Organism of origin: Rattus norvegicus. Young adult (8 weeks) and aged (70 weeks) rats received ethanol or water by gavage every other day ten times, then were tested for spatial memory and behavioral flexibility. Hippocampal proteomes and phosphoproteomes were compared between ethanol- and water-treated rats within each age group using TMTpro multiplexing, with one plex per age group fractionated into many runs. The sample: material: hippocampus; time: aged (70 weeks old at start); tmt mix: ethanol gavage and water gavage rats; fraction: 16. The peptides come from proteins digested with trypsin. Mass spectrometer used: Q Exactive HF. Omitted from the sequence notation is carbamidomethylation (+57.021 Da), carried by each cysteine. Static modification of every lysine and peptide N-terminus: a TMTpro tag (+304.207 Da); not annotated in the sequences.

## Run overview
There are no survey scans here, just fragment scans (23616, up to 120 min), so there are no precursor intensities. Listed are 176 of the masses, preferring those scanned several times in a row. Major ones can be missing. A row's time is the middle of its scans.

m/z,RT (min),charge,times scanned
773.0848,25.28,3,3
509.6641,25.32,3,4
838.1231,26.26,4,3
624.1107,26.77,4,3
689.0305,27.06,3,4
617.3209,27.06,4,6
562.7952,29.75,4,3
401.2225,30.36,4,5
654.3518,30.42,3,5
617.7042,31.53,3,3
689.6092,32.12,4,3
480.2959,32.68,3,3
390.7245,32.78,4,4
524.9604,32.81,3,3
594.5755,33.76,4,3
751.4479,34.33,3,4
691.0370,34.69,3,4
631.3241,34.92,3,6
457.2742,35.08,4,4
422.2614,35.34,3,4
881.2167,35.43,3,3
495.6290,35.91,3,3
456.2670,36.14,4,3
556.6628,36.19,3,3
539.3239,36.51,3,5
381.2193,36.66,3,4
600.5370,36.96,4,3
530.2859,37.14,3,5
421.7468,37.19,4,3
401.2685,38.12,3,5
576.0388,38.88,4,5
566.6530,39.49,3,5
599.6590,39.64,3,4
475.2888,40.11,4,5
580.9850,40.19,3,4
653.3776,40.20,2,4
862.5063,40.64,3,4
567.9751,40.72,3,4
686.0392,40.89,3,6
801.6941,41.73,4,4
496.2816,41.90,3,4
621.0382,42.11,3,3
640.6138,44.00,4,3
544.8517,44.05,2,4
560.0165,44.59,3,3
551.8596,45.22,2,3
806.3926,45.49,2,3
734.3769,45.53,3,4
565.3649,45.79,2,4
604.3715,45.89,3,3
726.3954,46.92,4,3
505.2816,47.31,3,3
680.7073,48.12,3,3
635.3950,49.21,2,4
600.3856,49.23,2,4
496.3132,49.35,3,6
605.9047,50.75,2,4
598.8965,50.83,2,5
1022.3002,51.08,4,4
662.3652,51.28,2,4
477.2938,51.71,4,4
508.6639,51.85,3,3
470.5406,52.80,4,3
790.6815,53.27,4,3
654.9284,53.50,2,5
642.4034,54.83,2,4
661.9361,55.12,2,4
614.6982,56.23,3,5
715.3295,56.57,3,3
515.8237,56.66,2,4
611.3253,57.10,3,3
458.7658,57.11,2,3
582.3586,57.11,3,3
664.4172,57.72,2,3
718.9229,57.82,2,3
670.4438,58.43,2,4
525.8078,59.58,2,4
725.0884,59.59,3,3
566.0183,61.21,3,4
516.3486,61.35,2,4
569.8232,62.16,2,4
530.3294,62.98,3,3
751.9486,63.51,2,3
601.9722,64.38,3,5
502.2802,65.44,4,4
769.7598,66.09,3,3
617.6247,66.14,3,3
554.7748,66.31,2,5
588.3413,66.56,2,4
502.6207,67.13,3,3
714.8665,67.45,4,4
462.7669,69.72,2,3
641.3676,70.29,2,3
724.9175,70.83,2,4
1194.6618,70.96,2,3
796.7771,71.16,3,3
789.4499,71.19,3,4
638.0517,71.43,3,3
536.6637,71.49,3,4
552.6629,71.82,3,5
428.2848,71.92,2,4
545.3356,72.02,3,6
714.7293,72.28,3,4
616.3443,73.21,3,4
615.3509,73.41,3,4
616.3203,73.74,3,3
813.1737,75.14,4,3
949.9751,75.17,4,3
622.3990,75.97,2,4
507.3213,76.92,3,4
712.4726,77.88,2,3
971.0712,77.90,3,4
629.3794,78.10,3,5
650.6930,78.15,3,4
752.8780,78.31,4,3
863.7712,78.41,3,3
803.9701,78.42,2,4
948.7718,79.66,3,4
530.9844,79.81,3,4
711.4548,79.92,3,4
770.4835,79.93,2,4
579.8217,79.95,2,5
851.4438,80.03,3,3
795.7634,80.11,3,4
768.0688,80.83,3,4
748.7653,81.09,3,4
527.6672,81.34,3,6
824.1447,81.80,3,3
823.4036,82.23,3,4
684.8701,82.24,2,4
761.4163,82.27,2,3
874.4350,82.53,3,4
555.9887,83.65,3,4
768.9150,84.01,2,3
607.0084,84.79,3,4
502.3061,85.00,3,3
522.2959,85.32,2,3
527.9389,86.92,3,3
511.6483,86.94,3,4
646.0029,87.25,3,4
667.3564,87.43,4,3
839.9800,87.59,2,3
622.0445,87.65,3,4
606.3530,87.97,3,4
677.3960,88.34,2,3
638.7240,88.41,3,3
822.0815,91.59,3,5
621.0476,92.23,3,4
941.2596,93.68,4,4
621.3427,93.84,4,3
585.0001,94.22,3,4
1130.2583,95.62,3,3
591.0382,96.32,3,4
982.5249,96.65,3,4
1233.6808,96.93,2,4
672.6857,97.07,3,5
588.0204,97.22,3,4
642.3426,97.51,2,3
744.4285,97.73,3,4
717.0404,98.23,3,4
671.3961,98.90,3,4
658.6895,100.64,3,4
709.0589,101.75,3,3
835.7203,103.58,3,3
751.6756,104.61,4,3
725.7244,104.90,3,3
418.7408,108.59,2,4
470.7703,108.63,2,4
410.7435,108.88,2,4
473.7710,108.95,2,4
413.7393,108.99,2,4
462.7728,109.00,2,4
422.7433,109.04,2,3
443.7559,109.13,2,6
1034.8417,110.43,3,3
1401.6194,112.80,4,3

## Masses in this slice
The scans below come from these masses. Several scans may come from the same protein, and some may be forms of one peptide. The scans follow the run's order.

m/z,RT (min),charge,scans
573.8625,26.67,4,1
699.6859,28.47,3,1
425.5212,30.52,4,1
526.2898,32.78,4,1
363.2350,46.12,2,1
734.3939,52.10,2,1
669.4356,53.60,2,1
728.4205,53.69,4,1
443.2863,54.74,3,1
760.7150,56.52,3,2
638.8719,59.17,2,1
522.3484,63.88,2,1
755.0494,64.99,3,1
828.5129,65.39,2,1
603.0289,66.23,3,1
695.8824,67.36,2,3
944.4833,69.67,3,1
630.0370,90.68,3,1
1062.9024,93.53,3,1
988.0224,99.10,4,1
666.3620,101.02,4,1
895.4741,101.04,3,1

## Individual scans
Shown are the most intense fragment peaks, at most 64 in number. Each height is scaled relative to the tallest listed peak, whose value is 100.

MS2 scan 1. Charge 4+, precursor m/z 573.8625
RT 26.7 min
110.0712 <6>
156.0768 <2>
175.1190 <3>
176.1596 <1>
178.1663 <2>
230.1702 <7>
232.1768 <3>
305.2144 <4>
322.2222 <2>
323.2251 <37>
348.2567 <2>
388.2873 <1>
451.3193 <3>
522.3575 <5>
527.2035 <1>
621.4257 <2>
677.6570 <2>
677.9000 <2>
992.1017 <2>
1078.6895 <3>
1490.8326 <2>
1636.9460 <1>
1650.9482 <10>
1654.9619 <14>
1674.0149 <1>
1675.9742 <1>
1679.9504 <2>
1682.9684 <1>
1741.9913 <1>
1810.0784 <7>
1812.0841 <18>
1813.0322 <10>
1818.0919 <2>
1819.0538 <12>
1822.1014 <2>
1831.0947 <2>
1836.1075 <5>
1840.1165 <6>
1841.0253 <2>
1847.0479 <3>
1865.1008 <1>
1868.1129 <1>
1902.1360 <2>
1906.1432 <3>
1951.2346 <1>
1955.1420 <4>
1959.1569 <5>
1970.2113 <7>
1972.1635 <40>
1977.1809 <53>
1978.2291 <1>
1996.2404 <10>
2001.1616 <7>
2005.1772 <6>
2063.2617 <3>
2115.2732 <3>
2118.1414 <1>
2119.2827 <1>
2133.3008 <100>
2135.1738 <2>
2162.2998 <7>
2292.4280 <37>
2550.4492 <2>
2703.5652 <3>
Assignment: no peptide assigned

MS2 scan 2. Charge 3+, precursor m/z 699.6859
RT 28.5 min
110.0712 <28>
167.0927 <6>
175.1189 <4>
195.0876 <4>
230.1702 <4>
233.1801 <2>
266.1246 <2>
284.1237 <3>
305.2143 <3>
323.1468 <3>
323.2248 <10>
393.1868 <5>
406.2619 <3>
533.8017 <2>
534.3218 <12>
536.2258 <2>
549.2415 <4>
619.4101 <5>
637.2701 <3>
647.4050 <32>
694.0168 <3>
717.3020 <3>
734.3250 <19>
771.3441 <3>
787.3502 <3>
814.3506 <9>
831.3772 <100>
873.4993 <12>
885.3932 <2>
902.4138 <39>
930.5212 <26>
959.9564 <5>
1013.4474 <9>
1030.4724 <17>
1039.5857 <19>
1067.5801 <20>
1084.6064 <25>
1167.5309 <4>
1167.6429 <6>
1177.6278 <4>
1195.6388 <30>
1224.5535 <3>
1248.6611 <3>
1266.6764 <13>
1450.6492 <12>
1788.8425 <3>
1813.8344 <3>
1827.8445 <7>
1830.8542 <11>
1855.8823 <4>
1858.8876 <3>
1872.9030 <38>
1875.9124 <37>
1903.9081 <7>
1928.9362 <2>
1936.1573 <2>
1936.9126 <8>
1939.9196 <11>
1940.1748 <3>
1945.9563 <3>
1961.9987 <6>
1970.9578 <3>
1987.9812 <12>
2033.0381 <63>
Assignment: TQLPEGHQAPPTGCSGR, 0.99
Peak annotations:
m/z 175.1189: y1 +R
m/z 536.2258: y5
m/z 637.2701: y6 +T
m/z 734.3250: y7 +P
m/z 831.3772: y8 +P
m/z 902.4138: y9 +A
m/z 1030.4724: y10 +Q
m/z 1167.5309: y11 +H
m/z 1224.5535: y12 +G
m/z 1450.6492: y14 +PE
m/z 406.2619: b1 +T
m/z 534.3218: b2 +Q
m/z 647.4050: b3 +L
m/z 873.4993: b5 +PE
m/z 930.5212: b6 +G
m/z 1067.5801: b7 +H
m/z 1195.6388: b8 +Q
m/z 1266.6764: b9 +A
m/z 717.3020: y7-NH3
m/z 814.3506: y8-NH3
m/z 885.3932: y9-NH3
m/z 1013.4474: y10-NH3
m/z 1177.6278: b8-H2O
m/z 1248.6611: b9-H2O
m/z 619.4101: a3
m/z 1039.5857: a7
m/z 1167.6429: a8
m/z 694.0168: precursor-NH3+++
m/z 167.0927: internal-GH-CO
m/z 195.0876: internal-GH
m/z 266.1246: internal-HQ
m/z 284.1237: internal-PEG
m/z 323.1468: internal-GHQ
m/z 549.2415: internal-PEGHQ
m/z 110.0712: Imm-H
m/z 305.2143: intact tag

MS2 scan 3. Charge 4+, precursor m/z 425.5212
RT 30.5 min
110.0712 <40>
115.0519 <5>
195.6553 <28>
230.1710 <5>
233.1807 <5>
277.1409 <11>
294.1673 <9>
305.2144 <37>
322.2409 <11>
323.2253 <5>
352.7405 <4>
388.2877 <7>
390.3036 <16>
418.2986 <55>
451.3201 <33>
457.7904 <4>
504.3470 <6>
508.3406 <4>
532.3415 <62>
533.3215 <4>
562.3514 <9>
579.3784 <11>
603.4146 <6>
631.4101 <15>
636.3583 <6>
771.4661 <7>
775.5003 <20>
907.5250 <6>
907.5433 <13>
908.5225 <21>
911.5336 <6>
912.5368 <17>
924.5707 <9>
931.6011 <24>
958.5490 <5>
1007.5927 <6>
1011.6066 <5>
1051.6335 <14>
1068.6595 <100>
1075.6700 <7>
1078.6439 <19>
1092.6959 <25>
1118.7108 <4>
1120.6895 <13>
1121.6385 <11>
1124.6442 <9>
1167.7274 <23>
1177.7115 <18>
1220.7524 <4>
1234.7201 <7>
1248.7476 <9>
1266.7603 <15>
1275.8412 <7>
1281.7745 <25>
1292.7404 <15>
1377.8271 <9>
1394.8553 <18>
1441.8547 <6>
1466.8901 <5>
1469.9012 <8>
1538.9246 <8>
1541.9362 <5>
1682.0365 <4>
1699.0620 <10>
Assignment: INVHRPVQK, 0.99
Peak annotations:
m/z 451.3201: y1 +K
m/z 579.3784: y2 +Q
m/z 775.5003: y4 +PV
m/z 931.6011: y5 +R
m/z 1068.6595: y6 +H
m/z 1167.7274: y7 +V
m/z 1281.7745: y8 +N
m/z 418.2986: b1 +I
m/z 532.3415: b2 +N
m/z 631.4101: b3 +V
m/z 924.5707: b5 +HR
m/z 1120.6895: b7 +PV
m/z 1248.7476: b8 +Q
m/z 562.3514: y2-NH3
m/z 457.7904: y5-NH3++
m/z 1051.6335: y6-NH3
m/z 907.5433: b5-NH3
m/z 390.3036: a1
m/z 504.3470: a2
m/z 603.4146: a3
m/z 1092.6959: a7
m/z 1220.7524: a8
m/z 1699.0620: precursor
m/z 294.1673: internal-HR
m/z 110.0712: Imm-H
m/z 305.2144: intact tag

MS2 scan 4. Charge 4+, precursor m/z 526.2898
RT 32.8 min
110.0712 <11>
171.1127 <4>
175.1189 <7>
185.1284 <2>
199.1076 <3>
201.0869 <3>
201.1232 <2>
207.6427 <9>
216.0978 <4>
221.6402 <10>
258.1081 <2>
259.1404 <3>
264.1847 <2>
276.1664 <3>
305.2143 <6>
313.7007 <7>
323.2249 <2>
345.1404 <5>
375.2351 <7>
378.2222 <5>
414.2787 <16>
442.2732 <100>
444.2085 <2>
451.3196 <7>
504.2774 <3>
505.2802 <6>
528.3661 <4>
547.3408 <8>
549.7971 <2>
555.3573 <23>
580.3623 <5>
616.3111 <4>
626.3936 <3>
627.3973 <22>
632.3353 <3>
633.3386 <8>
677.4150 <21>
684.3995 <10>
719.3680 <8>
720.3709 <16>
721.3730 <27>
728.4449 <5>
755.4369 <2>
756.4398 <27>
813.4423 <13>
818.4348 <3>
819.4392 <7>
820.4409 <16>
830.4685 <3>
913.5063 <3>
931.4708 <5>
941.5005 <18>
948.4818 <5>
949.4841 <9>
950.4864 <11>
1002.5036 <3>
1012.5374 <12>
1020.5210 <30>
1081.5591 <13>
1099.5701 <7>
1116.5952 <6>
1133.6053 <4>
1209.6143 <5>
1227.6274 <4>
Assignment: LEHEQASQPTPEK, 0.99
Peak annotations:
m/z 451.3196: y1 +K
m/z 580.3623: y2 +E
m/z 677.4150: y3 +P
m/z 547.3408: b2 +LE
m/z 684.3995: b3 +H
m/z 813.4423: b4 +E
m/z 941.5005: b5 +Q
m/z 1012.5374: b6 +A
m/z 1099.5701: b7 +S
m/z 1227.6274: b8 +Q
m/z 1081.5591: b7-H2O
m/z 1209.6143: b8-H2O
m/z 913.5063: a5
m/z 110.0712: Imm-H
m/z 305.2143: intact tag
Probable second peptide in the scan: HIAEVSQEVTR, charge 3, m/z 524.96; its peaks: y1 175.1189, y2 276.1664, y3 375.2351, y4 504.2774, b2 555.3573, b3 626.3936, y5 632.3353, y6 719.3680, b4 755.4369, y7 818.4348

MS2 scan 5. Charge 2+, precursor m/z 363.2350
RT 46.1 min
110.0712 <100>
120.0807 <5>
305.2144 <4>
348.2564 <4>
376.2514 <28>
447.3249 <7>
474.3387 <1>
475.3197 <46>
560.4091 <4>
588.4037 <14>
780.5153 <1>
Assignment: none found

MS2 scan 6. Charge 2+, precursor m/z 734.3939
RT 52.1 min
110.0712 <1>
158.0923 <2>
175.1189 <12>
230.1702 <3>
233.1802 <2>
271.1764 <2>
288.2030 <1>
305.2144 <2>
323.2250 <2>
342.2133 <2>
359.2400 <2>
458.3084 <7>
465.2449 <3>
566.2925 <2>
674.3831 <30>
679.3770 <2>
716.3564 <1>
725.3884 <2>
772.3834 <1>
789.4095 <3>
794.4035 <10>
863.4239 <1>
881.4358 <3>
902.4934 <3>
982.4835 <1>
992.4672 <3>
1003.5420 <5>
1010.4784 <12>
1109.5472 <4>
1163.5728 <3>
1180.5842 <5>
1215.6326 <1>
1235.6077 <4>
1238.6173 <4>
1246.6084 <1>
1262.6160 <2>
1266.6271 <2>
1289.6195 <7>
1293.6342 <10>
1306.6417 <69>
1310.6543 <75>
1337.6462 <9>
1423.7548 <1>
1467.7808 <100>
Assignment: CTLDSEVALR, 0.99
Peak annotations:
m/z 175.1189: y1 +R
m/z 288.2030: y2 +L
m/z 359.2400: y3 +A
m/z 458.3084: y4 +V
m/z 674.3831: y6 +SE
m/z 789.4095: y7 +D
m/z 902.4934: y8 +L
m/z 1003.5420: y9 +T
m/z 465.2449: b1 +C
m/z 566.2925: b2 +T
m/z 679.3770: b3 +L
m/z 794.4035: b4 +D
m/z 881.4358: b5 +S
m/z 1010.4784: b6 +E
m/z 1109.5472: b7 +V
m/z 1180.5842: b8 +A
m/z 158.0923: y1-NH3
m/z 271.1764: y2-NH3
m/z 342.2133: y3-NH3
m/z 772.3834: y7-NH3
m/z 863.4239: b5-H2O
m/z 992.4672: b6-H2O
m/z 982.4835: a6
m/z 725.3884: precursor-H2O++
m/z 1467.7808: precursor
m/z 305.2144: intact tag

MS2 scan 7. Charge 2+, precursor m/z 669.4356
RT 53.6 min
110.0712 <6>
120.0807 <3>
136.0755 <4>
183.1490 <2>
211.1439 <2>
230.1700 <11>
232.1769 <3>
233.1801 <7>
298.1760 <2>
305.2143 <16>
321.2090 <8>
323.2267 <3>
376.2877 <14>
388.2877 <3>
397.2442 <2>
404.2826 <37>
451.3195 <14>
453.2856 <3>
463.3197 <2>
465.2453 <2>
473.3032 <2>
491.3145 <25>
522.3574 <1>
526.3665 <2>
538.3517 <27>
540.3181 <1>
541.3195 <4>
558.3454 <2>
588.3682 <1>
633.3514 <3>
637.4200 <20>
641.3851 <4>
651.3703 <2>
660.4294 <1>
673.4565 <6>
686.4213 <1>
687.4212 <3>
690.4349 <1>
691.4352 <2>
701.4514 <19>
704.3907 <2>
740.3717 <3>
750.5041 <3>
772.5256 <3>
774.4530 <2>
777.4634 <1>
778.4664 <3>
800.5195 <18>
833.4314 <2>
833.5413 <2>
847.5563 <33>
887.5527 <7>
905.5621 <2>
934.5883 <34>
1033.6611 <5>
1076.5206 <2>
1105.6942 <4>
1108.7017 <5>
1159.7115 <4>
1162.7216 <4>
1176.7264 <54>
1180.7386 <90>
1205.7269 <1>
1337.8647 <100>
Assignment: VSPIVSK, 0.99
Peak annotations:
m/z 451.3195: y1 +K
m/z 538.3517: y2 +S
m/z 637.4200: y3 +V
m/z 750.5041: y4 +I
m/z 847.5563: y5 +P
m/z 934.5883: y6 +S
m/z 404.2826: b1 +V
m/z 491.3145: b2 +S
m/z 588.3682: b3 +P
m/z 701.4514: b4 +I
m/z 800.5195: b5 +V
m/z 887.5527: b6 +S
m/z 473.3032: b2-H2O
m/z 376.2877: a1
m/z 463.3197: a2
m/z 673.4565: a4
m/z 772.5256: a5
m/z 660.4294: precursor-H2O++
m/z 1337.8647: precursor
m/z 298.1760: internal-SPI
m/z 397.2442: internal-SPIV
m/z 305.2143: intact tag

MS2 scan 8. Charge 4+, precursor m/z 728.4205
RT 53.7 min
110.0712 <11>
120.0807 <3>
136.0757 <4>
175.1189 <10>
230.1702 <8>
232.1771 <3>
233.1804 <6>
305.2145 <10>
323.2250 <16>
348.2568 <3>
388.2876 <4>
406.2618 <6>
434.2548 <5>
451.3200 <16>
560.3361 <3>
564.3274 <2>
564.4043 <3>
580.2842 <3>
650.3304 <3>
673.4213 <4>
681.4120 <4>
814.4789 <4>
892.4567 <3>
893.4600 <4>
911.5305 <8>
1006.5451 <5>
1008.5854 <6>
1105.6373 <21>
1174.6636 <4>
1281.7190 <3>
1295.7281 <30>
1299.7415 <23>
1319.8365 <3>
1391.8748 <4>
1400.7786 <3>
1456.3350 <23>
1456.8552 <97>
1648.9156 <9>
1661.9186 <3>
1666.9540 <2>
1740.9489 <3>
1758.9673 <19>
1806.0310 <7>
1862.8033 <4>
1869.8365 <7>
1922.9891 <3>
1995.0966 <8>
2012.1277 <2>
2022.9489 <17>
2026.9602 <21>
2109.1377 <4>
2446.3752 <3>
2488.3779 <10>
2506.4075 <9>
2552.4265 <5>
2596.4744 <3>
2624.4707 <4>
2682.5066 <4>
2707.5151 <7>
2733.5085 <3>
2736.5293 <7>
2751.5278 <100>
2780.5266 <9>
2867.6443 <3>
Assignment: TPGLLNPRPPSGSARPPPPVTSAALR, 0.90
Peak annotations:
m/z 175.1189: y1 +R
m/z 814.4789: y8
m/z 911.5305: y9 +P
m/z 1008.5854: y10 +P
m/z 1105.6373: y11 +P
m/z 406.2618: b1 +T
m/z 560.3361: b3 +PG
m/z 673.4213: b4 +L
m/z 1806.0310: b15
m/z 2552.4265: b23
m/z 2736.5293: b25 +AL
m/z 1740.9489: y18-NH3
m/z 2488.3779: y25-NH3
m/z 305.2145: intact tag

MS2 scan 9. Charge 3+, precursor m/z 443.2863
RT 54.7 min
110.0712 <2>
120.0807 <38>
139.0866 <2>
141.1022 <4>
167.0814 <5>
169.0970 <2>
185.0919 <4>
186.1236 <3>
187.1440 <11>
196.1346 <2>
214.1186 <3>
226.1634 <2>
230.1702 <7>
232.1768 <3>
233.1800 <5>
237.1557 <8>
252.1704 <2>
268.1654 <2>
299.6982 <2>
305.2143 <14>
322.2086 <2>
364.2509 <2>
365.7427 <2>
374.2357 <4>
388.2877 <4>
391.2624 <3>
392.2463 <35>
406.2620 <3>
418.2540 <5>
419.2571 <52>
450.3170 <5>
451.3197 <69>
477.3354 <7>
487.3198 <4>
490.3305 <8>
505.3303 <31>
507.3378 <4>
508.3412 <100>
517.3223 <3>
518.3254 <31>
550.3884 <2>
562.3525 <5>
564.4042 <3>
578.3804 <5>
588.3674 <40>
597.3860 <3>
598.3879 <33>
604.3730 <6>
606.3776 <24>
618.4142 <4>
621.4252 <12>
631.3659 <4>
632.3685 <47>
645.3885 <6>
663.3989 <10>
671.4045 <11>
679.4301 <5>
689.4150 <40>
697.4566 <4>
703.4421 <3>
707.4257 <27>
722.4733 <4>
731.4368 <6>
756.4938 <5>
Assignment: SLTTLGK, 0.99
Peak annotations:
m/z 451.3197: y1 +K
m/z 226.1634: y1++
m/z 508.3412: y2 +G
m/z 621.4252: y3 +L
m/z 722.4733: y4 +T
m/z 392.2463: b1 +S
m/z 505.3303: b2 +L
m/z 606.3776: b3 +T
m/z 707.4257: b4 +T
m/z 490.3305: y2-H2O
m/z 487.3198: b2-H2O
m/z 588.3674: b3-H2O
m/z 689.4150: b4-H2O
m/z 364.2509: a1
m/z 477.3354: a2
m/z 578.3804: a3
m/z 679.4301: a4
m/z 305.2143: intact tag

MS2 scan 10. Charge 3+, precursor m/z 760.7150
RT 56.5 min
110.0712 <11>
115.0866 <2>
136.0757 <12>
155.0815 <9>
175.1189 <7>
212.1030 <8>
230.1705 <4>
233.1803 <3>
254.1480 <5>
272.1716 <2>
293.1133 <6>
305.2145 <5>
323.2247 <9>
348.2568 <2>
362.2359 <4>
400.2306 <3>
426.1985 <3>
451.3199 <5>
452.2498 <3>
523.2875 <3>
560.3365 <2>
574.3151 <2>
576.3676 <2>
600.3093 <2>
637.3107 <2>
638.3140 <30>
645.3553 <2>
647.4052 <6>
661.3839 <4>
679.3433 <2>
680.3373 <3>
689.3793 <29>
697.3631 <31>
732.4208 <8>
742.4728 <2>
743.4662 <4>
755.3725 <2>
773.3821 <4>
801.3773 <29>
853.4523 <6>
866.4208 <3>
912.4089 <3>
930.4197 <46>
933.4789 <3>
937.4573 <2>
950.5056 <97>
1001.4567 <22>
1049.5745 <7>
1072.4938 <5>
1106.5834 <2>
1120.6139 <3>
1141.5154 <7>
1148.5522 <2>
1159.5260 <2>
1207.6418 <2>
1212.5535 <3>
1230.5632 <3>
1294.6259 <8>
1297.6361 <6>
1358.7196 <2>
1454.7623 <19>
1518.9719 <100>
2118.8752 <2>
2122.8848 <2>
Assignment: M[+15.9949]ADYEAASAVPGVPAEQPR isolated at M+1, 0.99
Peak annotations:
m/z 175.1189: y1 +R
m/z 272.1716: y2 +P
m/z 400.2306: y3 +Q
m/z 600.3093: y5 +AE
m/z 697.3631: y6 +P
m/z 853.4523: y8 +GV
m/z 950.5056: y9 +P
m/z 1049.5745: y10 +V
m/z 1120.6139: y11 +A
m/z 1207.6418: y12 +S
m/z 452.2498: b1 +M[+15.9949]
m/z 523.2875: b2 +A
m/z 638.3140: b3 +D
m/z 801.3773: b4 +Y
m/z 930.4197: b5 +E
m/z 1001.4567: b6 +A
m/z 1072.4938: b7 +A
m/z 1159.5260: b8 +S
m/z 1230.5632: b9 +A
m/z 680.3373: y6-NH3
m/z 933.4789: y9-NH3
m/z 574.3151: b3-CH4SO
m/z 866.4208: b5-CH4SO
m/z 912.4089: b5-H2O
m/z 937.4573: b6-CH4SO
m/z 1141.5154: b8-H2O
m/z 1212.5535: b9-H2O
m/z 773.3821: a4
m/z 155.0815: internal-PG
m/z 254.1480: internal-VPG
m/z 293.1133: internal-YE
m/z 426.1985: internal-PAEQ
m/z 136.0757: Imm-Y
m/z 305.2145: intact tag

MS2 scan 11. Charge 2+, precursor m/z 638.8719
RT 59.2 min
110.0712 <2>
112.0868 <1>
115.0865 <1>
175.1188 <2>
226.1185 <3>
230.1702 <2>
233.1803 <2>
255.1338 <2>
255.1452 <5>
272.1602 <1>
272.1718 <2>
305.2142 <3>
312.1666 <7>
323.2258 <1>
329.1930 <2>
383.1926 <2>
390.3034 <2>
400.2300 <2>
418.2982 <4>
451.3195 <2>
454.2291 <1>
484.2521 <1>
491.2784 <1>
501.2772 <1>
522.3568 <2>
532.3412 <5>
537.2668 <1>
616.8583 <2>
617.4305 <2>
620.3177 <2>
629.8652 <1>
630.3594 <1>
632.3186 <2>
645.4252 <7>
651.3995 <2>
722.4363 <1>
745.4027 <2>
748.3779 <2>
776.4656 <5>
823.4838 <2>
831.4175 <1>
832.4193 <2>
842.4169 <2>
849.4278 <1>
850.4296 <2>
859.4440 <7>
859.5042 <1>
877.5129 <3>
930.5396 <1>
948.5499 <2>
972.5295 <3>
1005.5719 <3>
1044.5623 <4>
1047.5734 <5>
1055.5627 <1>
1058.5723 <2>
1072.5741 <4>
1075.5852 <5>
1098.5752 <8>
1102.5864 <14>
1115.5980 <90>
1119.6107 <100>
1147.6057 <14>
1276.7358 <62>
Assignment: LNIMTAGPR, 0.99
Peak annotations:
m/z 175.1188: y1 +R
m/z 272.1718: y2 +P
m/z 329.1930: y3 +G
m/z 400.2300: y4 +A
m/z 501.2772: y5 +T
m/z 632.3186: y6 +M
m/z 745.4027: y7 +I
m/z 859.4440: y8 +N
m/z 418.2982: b1 +L
m/z 532.3412: b2 +N
m/z 645.4252: b3 +I
m/z 776.4656: b4 +M
m/z 877.5129: b5 +T
m/z 948.5499: b6 +A
m/z 1005.5719: b7 +G
m/z 255.1452: y2-NH3
m/z 312.1666: y3-NH3
m/z 484.2521: y5-NH3
m/z 842.4169: y8-NH3
m/z 859.5042: b5-H2O
m/z 930.5396: b6-H2O
m/z 390.3034: a1
m/z 617.4305: a3
m/z 629.8652: precursor-H2O++
m/z 630.3594: precursor-NH3++
m/z 1276.7358: precursor
m/z 112.0868: Imm-R-NH3
m/z 305.2142: intact tag

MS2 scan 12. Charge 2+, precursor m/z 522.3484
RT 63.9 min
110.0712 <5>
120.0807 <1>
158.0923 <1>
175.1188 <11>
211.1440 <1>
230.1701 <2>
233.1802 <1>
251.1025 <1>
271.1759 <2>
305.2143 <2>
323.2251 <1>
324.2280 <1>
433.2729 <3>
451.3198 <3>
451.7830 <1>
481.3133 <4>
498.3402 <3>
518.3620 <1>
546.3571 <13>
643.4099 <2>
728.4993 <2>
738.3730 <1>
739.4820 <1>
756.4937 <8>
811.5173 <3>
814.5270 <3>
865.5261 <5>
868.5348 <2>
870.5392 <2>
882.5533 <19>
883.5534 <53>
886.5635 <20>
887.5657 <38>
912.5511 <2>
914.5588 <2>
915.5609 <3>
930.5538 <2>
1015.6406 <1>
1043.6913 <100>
Assignment: GALPLLR, 0.98
Peak annotations:
m/z 175.1188: y1 +R
m/z 498.3402: y4 +PLL
m/z 433.2729: b2 +GA
m/z 546.3571: b3 +L
m/z 643.4099: b4 +P
m/z 756.4937: b5 +L
m/z 158.0923: y1-NH3
m/z 271.1759: y2-NH3
m/z 481.3133: y4-NH3
m/z 518.3620: a3
m/z 728.4993: a5
m/z 1043.6913: precursor
m/z 305.2143: intact tag

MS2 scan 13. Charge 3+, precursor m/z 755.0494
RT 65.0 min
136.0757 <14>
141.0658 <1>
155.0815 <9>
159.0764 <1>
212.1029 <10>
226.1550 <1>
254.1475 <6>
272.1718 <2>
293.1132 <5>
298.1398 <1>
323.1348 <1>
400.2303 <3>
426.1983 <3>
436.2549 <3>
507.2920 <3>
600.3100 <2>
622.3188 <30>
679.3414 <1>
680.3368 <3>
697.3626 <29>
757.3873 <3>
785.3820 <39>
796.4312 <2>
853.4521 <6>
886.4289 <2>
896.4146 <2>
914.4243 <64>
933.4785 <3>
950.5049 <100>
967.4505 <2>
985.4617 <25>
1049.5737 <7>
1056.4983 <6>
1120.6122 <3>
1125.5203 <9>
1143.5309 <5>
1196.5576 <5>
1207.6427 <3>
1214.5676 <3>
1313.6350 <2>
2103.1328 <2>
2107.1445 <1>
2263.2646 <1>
Assignment: MADYEAASAVPGVPAEQPR, 0.99
Peak annotations:
m/z 272.1718: y2 +PR
m/z 400.2303: y3 +Q
m/z 600.3100: y5 +AE
m/z 697.3626: y6 +P
m/z 796.4312: y7 +V
m/z 853.4521: y8 +G
m/z 950.5049: y9 +P
m/z 1049.5737: y10 +V
m/z 1120.6122: y11 +A
m/z 1207.6427: y12 +S
m/z 436.2549: b1 +M
m/z 507.2920: b2 +A
m/z 622.3188: b3 +D
m/z 785.3820: b4 +Y
m/z 914.4243: b5 +E
m/z 985.4617: b6 +A
m/z 1056.4983: b7 +A
m/z 1143.5309: b8 +S
m/z 1214.5676: b9 +A
m/z 1313.6350: b10 +V
m/z 680.3368: y6-NH3
m/z 933.4785: y9-NH3
m/z 896.4146: b5-H2O
m/z 967.4505: b6-H2O
m/z 1125.5203: b8-H2O
m/z 1196.5576: b9-H2O
m/z 757.3873: a4
m/z 886.4289: a5
m/z 141.0658: internal-AS-H2O
m/z 155.0815: internal-PG
m/z 159.0764: internal-AS
m/z 254.1475: internal-VPG
m/z 293.1132: internal-YE
m/z 298.1398: internal-PAE
m/z 426.1983: internal-PAEQ
m/z 136.0757: Imm-Y

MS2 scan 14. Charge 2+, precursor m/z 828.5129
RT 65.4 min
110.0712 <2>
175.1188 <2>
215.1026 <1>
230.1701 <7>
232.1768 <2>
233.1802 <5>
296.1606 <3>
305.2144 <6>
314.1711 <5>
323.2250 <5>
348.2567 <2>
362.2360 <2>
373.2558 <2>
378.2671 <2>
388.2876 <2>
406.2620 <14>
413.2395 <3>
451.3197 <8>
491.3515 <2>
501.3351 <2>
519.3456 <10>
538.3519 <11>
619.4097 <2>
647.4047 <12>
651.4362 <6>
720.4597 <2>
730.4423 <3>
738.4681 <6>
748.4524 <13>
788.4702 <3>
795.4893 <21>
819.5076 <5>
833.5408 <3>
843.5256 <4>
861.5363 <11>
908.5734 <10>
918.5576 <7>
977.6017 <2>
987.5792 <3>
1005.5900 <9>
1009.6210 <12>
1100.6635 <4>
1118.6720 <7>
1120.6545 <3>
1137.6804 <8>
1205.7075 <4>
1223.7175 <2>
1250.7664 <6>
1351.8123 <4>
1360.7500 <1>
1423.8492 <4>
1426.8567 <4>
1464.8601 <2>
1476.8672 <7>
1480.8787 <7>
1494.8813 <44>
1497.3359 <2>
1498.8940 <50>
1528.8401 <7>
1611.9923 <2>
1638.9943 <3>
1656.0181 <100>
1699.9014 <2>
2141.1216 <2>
Assignment: TIQTLGSLSK, 0.99
Peak annotations:
m/z 451.3197: y1 +K
m/z 538.3519: y2 +S
m/z 651.4362: y3 +L
m/z 738.4681: y4 +S
m/z 795.4893: y5 +G
m/z 908.5734: y6 +L
m/z 1009.6210: y7 +T
m/z 1137.6804: y8 +Q
m/z 1250.7664: y9 +I
m/z 406.2620: b1 +T
m/z 519.3456: b2 +I
m/z 647.4047: b3 +Q
m/z 748.4524: b4 +T
m/z 861.5363: b5 +L
m/z 918.5576: b6 +G
m/z 1005.5900: b7 +S
m/z 1118.6720: b8 +L
m/z 1205.7075: b9 +S
m/z 720.4597: y4-H2O
m/z 1120.6545: y8-NH3
m/z 501.3351: b2-H2O
m/z 730.4423: b4-H2O
m/z 843.5256: b5-H2O
m/z 987.5792: b7-H2O
m/z 1100.6635: b8-H2O
m/z 378.2671: a1
m/z 491.3515: a2
m/z 619.4097: a3
m/z 833.5408: a5
m/z 977.6017: a7
m/z 819.5076: precursor-H2O++
m/z 1656.0181: precursor
m/z 305.2144: intact tag

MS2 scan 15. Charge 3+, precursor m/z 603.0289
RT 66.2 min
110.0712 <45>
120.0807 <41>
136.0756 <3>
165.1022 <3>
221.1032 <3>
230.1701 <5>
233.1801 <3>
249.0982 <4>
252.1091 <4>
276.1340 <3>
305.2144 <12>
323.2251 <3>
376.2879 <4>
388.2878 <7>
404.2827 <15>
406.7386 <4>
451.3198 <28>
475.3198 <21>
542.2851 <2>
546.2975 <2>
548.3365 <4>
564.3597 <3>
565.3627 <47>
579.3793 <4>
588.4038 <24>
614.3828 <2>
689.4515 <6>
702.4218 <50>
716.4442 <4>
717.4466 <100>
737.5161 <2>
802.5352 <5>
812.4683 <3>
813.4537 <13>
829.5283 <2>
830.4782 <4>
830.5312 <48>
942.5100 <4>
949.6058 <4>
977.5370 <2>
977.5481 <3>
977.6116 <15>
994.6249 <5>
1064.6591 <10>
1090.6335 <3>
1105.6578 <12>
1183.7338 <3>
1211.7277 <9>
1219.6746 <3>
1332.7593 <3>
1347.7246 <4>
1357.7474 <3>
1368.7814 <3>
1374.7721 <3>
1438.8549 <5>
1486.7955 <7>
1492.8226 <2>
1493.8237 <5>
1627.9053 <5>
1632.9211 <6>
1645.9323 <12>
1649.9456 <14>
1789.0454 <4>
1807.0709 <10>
Assignment: VALEIFQHNK, 0.99
Peak annotations:
m/z 451.3198: y1 +K
m/z 565.3627: y2 +N
m/z 702.4218: y3 +H
m/z 830.4782: y4 +Q
m/z 977.5481: y5 +F
m/z 1090.6335: y6 +I
m/z 1219.6746: y7 +E
m/z 1332.7593: y8 +L
m/z 404.2827: b1 +V
m/z 475.3198: b2 +A
m/z 588.4038: b3 +L
m/z 717.4466: b4 +E
m/z 830.5312: b5 +I
m/z 1105.6578: b7 +FQ
m/z 548.3365: y2-NH3
m/z 812.4683: y4-H2O
m/z 813.4537: y4-NH3
m/z 376.2879: a1
m/z 689.4515: a4
m/z 802.5352: a5
m/z 1807.0709: precursor
m/z 252.1091: internal-HN
m/z 276.1340: internal-FQ
m/z 110.0712: Imm-H
m/z 120.0807: Imm-F
m/z 305.2144: intact tag

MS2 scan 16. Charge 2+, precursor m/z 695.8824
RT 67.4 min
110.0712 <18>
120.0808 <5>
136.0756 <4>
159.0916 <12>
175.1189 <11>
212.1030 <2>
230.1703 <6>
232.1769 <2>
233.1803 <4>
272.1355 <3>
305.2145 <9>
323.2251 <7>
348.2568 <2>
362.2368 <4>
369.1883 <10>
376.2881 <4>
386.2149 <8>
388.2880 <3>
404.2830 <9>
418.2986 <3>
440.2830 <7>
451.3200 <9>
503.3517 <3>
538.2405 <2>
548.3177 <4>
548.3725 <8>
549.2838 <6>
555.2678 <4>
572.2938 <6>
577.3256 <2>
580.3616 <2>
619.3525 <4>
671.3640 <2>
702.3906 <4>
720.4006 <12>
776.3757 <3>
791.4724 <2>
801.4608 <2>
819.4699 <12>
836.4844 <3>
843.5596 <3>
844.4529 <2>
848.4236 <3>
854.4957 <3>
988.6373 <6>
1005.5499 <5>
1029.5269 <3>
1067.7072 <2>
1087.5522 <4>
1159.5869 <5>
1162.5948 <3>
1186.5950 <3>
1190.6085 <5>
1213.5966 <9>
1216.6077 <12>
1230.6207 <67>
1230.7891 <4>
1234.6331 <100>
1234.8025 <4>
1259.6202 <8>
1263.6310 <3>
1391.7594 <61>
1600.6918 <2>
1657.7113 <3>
Assignment: GWATVWPNR, 0.99
Peak annotations:
m/z 175.1189: y1 +R
m/z 386.2149: y3 +PN
m/z 572.2938: y4 +W
m/z 671.3640: y5 +V
m/z 1029.5269: y8 +WAT
m/z 362.2368: b1 +G
m/z 548.3177: b2 +W
m/z 619.3525: b3 +A
m/z 720.4006: b4 +T
m/z 819.4699: b5 +V
m/z 1005.5499: b6 +W
m/z 272.1355: y2-NH3
m/z 369.1883: y3-NH3
m/z 555.2678: y4-NH3
m/z 702.3906: b4-H2O
m/z 801.4608: b5-H2O
m/z 791.4724: a5
m/z 159.0916: Imm-W
m/z 305.2145: intact tag

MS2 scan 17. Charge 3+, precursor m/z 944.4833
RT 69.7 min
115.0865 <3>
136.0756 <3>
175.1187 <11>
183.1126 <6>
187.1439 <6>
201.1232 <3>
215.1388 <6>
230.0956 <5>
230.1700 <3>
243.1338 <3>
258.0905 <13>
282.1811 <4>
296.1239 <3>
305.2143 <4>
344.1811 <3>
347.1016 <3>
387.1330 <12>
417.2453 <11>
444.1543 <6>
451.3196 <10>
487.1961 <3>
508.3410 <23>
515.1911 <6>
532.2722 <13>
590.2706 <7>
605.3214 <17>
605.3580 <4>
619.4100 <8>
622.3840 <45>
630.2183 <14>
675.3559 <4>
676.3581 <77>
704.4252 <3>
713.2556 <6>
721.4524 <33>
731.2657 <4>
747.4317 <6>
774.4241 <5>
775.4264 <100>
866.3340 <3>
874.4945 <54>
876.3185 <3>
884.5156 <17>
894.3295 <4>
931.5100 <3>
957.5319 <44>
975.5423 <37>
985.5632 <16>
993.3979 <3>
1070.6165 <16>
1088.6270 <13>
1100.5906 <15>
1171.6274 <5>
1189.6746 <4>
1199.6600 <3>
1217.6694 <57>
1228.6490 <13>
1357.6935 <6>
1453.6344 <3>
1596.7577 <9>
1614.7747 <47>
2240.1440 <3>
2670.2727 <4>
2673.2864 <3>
Assignment: GGGEAVVTLEPCEGADTYVNGK, 0.99
Peak annotations:
m/z 451.3196: y1 +K
m/z 508.3410: y2 +G
m/z 622.3840: y3 +N
m/z 721.4524: y4 +V
m/z 884.5156: y5 +Y
m/z 985.5632: y6 +T
m/z 1100.5906: y7 +D
m/z 1171.6274: y8 +A
m/z 1228.6490: y9 +G
m/z 1357.6935: y10 +E
m/z 1614.7747: y12 +PC
m/z 605.3214: b4
m/z 676.3581: b5 +A
m/z 775.4264: b6 +V
m/z 874.4945: b7 +V
m/z 975.5423: b8 +T
m/z 1088.6270: b9 +L
m/z 1217.6694: b10 +E
m/z 605.3580: y3-NH3
m/z 704.4252: y4-NH3
m/z 1596.7577: y12-H2O
m/z 957.5319: b8-H2O
m/z 1070.6165: b9-H2O
m/z 1199.6600: b10-H2O
m/z 747.4317: a6
m/z 1189.6746: a10
m/z 183.1126: internal-VT-H2O
m/z 187.1439: internal-TL-CO
m/z 201.1232: internal-VT
m/z 215.1388: internal-TL
m/z 230.0956: internal-PC-CO
m/z 243.1338: internal-LE
m/z 258.0905: internal-PC
m/z 344.1811: internal-TLE
m/z 347.1016: internal-CEG
m/z 387.1330: internal-EPC
m/z 444.1543: internal-PCEG
m/z 515.1911: internal-PCEGA
m/z 630.2183: internal-PCEGAD
m/z 136.0756: Imm-Y
m/z 305.2143: intact tag

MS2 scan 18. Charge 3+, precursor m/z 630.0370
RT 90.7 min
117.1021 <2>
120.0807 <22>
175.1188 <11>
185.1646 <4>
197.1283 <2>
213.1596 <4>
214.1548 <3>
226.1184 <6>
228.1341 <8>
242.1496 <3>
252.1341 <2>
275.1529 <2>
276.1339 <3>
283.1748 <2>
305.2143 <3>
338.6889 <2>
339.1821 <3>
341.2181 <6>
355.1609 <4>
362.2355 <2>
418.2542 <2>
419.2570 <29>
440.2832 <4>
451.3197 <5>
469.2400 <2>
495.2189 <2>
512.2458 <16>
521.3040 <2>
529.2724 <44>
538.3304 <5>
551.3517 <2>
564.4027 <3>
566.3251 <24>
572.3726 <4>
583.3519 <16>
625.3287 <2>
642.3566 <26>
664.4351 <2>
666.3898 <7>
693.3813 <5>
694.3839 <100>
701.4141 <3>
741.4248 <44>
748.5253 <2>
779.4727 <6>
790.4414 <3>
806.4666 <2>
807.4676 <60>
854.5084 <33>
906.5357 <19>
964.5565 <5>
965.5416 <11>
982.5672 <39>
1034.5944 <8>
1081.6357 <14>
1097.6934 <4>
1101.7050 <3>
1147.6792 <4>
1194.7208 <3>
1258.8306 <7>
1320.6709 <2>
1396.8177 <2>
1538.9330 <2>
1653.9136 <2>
Assignment: NFQIVQLVIPQER, 0.99
Peak annotations:
m/z 175.1188: y1 +R
m/z 529.2724: y4 +PQE
m/z 642.3566: y5 +I
m/z 741.4248: y6 +V
m/z 854.5084: y7 +L
m/z 982.5672: y8 +Q
m/z 1081.6357: y9 +V
m/z 1194.7208: y10 +I
m/z 419.2570: b1 +N
m/z 566.3251: b2 +F
m/z 694.3839: b3 +Q
m/z 807.4676: b4 +I
m/z 906.5357: b5 +V
m/z 1034.5944: b6 +Q
m/z 1147.6792: b7 +L
m/z 512.2458: y4-NH3
m/z 625.3287: y5-NH3
m/z 964.5565: y8-H2O
m/z 965.5416: y8-NH3
m/z 790.4414: b4-NH3
m/z 538.3304: a2
m/z 666.3898: a3
m/z 779.4727: a4
m/z 185.1646: internal-IV-CO
m/z 213.1596: internal-IV
m/z 214.1548: internal-QI-CO
m/z 226.1184: internal-PQ
m/z 228.1341: internal-VQ
m/z 242.1496: internal-QI
m/z 276.1339: internal-FQ
m/z 341.2181: internal-QIV
m/z 355.1609: internal-PQE
m/z 440.2832: internal-VQLV
m/z 120.0807: Imm-F
m/z 305.2143: intact tag

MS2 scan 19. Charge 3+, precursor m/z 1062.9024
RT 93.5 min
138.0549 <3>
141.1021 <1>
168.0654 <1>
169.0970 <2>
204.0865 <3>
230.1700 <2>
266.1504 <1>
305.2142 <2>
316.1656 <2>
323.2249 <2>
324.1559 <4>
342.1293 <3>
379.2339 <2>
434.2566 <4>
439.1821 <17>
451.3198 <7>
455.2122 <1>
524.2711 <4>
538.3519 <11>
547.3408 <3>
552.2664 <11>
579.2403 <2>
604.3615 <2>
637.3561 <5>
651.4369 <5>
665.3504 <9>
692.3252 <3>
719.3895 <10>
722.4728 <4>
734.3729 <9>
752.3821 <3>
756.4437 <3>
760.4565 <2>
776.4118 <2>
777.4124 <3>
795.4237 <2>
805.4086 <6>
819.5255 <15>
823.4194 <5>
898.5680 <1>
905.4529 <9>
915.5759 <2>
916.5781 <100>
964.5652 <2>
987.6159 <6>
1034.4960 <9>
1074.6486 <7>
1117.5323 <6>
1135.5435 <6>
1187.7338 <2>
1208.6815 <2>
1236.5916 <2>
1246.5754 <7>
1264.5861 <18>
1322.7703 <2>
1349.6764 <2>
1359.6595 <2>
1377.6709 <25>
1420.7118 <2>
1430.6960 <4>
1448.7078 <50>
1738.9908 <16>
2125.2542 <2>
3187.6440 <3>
Assignment: ELGDGEETELAPPEDLLSAPPALSK, 0.99
Peak annotations:
m/z 451.3198: y1 +K
m/z 538.3519: y2 +S
m/z 651.4369: y3 +L
m/z 722.4728: y4 +A
m/z 819.5255: y5 +P
m/z 916.5781: y6 +P
m/z 987.6159: y7 +A
m/z 1074.6486: y8 +S
m/z 1187.7338: y9 +L
m/z 1738.9908: y14
m/z 434.2566: b1 +E
m/z 547.3408: b2 +L
m/z 604.3615: b3 +G
m/z 719.3895: b4 +D
m/z 776.4118: b5 +G
m/z 905.4529: b6 +E
m/z 1034.4960: b7 +E
m/z 1135.5435: b8 +T
m/z 1264.5861: b9 +E
m/z 1377.6709: b10 +L
m/z 1448.7078: b11 +A
m/z 898.5680: y6-H2O
m/z 1117.5323: b8-H2O
m/z 1246.5754: b9-H2O
m/z 1359.6595: b10-H2O
m/z 1430.6960: b11-H2O
m/z 1236.5916: a9
m/z 1349.6764: a10
m/z 1420.7118: a11
m/z 141.1021: internal-AP-CO
m/z 169.0970: internal-AP
m/z 266.1504: internal-APP
m/z 324.1559: internal-PPE
m/z 342.1293: internal-PED
m/z 379.2339: internal-LAPP
m/z 439.1821: internal-PPED
m/z 455.2122: internal-PEDL
m/z 552.2664: internal-PPEDL
m/z 665.3504: internal-PPEDLL
m/z 305.2142: intact tag

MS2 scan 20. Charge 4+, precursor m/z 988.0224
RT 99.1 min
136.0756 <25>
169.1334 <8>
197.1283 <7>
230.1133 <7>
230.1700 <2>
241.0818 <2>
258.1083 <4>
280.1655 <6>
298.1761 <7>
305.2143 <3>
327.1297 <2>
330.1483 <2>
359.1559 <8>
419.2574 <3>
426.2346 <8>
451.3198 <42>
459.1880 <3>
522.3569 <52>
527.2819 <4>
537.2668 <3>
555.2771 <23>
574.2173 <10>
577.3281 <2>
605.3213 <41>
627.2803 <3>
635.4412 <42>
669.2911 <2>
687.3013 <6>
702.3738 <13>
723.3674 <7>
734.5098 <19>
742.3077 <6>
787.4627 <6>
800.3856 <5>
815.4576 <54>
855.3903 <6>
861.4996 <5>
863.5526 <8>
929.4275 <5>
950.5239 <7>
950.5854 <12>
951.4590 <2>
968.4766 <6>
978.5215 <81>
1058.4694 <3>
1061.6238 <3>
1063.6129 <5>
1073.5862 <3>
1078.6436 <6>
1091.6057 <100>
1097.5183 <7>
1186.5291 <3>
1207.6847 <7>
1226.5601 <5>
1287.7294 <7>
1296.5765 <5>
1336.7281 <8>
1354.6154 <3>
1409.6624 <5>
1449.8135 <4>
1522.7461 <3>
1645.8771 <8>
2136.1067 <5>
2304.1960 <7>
Assignment: NGEPLYIPVTQEPAPMTEDLLEEQSEVLAK, 0.99
Peak annotations:
m/z 451.3198: y1 +K
m/z 522.3569: y2 +A
m/z 635.4412: y3 +L
m/z 734.5098: y4 +V
m/z 863.5526: y5 +E
m/z 950.5854: y6 +S
m/z 1078.6436: y7 +Q
m/z 1207.6847: y8 +E
m/z 1336.7281: y9 +E
m/z 1449.8135: y10 +L
m/z 2136.1067: y16
m/z 2304.1960: y18 +PA
m/z 419.2574: b1 +N
m/z 605.3213: b3 +GE
m/z 702.3738: b4 +P
m/z 815.4576: b5 +L
m/z 978.5215: b6 +Y
m/z 1091.6057: b7 +I
m/z 1287.7294: b9 +PV
m/z 1645.8771: b12 +TQE
m/z 1061.6238: y7-NH3
m/z 1073.5862: b7-H2O
m/z 577.3281: a3
m/z 787.4627: a5
m/z 950.5239: a6
m/z 1063.6129: a7
m/z 169.1334: internal-PV-CO
m/z 197.1283: internal-PV
m/z 230.1133: internal-TQ
m/z 258.1083: internal-QE
m/z 280.1655: internal-PVT-H2O
m/z 298.1761: internal-PVT
m/z 330.1483: internal-PMT
m/z 359.1559: internal-TQE
m/z 426.2346: internal-PVTQ
m/z 459.1880: internal-PMTE
m/z 555.2771: internal-PVTQE
m/z 574.2173: internal-PMTED
m/z 627.2803: internal-PAPMTE
m/z 687.3013: internal-PMTEDL
m/z 136.0756: Imm-Y
m/z 305.2143: intact tag

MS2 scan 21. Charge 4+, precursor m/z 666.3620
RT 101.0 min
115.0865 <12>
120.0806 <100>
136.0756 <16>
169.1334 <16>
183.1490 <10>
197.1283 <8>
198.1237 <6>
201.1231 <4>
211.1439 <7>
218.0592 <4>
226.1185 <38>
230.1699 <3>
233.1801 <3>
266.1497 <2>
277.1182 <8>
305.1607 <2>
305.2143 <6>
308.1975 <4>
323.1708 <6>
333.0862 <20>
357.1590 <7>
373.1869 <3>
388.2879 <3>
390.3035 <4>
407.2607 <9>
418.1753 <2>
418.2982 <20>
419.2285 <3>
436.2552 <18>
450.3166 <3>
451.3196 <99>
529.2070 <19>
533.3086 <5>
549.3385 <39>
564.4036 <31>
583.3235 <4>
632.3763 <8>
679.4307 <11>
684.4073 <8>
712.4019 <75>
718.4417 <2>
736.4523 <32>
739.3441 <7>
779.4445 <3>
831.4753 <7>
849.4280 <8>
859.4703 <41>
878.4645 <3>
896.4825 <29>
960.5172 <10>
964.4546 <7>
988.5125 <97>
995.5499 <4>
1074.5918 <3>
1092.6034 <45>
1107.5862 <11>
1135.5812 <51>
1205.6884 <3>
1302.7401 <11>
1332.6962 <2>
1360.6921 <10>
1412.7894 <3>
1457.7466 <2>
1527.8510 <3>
Assignment: LMYFEFPQPLPVCGDIK, 0.99
Peak annotations:
m/z 451.3196: y1 +K
m/z 564.4036: y2 +I
m/z 679.4307: y3 +D
m/z 736.4523: y4 +G
m/z 896.4825: y5 +C
m/z 995.5499: y6 +V
m/z 1092.6034: y7 +P
m/z 1205.6884: y8 +L
m/z 1302.7401: y9 +P
m/z 1527.8510: y11 +PQ
m/z 418.2982: b1 +L
m/z 549.3385: b2 +M
m/z 712.4019: b3 +Y
m/z 859.4703: b4 +F
m/z 988.5125: b5 +E
m/z 1135.5812: b6 +F
m/z 1360.6921: b8 +PQ
m/z 1457.7466: b9 +P
m/z 718.4417: y4-H2O
m/z 878.4645: y5-H2O
m/z 1074.5918: y7-H2O
m/z 1412.7894: y10-H2O
m/z 390.3035: a1
m/z 684.4073: a3
m/z 831.4753: a4
m/z 960.5172: a5
m/z 1107.5862: a6
m/z 1332.6962: a8
m/z 169.1334: internal-PV-CO
m/z 183.1490: internal-PL-CO
m/z 197.1283: internal-PV
m/z 198.1237: internal-PQ-CO
m/z 211.1439: internal-PL
m/z 218.0592: internal-CG
m/z 226.1185: internal-PQ
m/z 277.1182: internal-FE
m/z 308.1975: internal-PLP
m/z 323.1708: internal-PQP
m/z 333.0862: internal-CGD
m/z 357.1590: internal-PVC
m/z 373.1869: internal-FPQ
m/z 436.2552: internal-PQPL
m/z 529.2070: internal-PVCGD
m/z 533.3086: internal-PQPLP
m/z 632.3763: internal-PQPLPV
m/z 120.0806: Imm-F
m/z 136.0756: Imm-Y
m/z 305.2143: intact tag

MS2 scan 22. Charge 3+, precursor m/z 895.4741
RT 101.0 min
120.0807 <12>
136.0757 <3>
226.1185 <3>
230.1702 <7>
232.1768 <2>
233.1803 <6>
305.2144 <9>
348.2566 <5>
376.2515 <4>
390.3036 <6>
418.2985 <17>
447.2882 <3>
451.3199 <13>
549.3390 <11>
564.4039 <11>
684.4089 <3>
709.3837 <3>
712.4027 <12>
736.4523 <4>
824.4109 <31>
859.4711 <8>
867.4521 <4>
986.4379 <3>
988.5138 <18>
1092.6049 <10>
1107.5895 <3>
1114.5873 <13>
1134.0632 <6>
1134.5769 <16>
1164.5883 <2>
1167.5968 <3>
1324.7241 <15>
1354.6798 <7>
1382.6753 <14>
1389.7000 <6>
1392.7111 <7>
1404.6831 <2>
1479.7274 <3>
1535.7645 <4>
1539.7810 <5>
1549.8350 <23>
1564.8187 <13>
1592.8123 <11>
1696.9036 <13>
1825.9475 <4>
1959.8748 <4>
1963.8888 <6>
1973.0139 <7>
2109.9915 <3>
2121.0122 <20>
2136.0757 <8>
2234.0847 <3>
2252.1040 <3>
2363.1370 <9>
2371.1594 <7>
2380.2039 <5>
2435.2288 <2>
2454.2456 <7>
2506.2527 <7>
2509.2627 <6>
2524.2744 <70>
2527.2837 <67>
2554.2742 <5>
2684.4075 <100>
Assignment: unknown

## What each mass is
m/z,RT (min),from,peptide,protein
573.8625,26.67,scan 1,unknown,-
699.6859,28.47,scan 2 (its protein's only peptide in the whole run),TQLPEGHQAPPTGCSGR,Kifc2 (rests on one peptide)
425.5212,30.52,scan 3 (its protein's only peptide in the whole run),INVHRPVQK,Fhip2a (rests on one peptide)
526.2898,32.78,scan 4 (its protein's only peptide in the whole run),LEHEQASQPTPEK,Dtnb (rests on one peptide)
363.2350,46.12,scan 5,unknown,-
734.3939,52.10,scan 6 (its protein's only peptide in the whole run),CTLDSEVALR,Oxnad1 (rests on one peptide)
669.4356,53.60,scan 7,VSPIVSK,Kif1a
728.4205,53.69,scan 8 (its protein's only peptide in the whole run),TPGLLNPRPPSGSARPPPPVTSAALR,Prr36 (rests on one peptide)
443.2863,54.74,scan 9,SLTTLGK,Kif1a (or a close relative)
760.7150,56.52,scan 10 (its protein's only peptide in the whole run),M[+15.9949]ADYEAASAVPGVPAEQPR isolated at M+1,Timm10b (rests on one peptide)
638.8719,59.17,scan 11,LNIMTAGPR,Cat
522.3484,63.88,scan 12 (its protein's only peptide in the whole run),GALPLLR,Slc12a9 (rests on one peptide)
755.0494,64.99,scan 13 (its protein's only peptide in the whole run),MADYEAASAVPGVPAEQPR,Timm10b (rests on one peptide)
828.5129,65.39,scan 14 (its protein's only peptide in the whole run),TIQTLGSLSK,Rasa3 (rests on one peptide)
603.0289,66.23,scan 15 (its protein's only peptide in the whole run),VALEIFQHNK,Mrpl39 (rests on one peptide)
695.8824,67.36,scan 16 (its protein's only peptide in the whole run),GWATVWPNR,Mrpl18 (rests on one peptide)
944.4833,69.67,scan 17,GGGEAVVTLEPCEGADTYVNGK,Kif1a
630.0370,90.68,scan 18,NFQIVQLVIPQER,Mtmr7
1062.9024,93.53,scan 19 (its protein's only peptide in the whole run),ELGDGEETELAPPEDLLSAPPALSK,Retreg2 (rests on one peptide)
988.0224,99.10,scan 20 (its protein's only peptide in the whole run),NGEPLYIPVTQEPAPMTEDLLEEQSEVLAK,Rab3gap1 (rests on one peptide)
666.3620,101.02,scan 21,LMYFEFPQPLPVCGDIK,Pten
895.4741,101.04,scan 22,unknown,-

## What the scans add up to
- Scans 7, 9 and 17: 3 peptides of Kinesin-like protein KIF1A (Kif1a, F1M4A4). These scans cover residues 274-280, 558-579 and 1589-1595 of its 1707 residues. 1 of the peptides could also come from a close relative.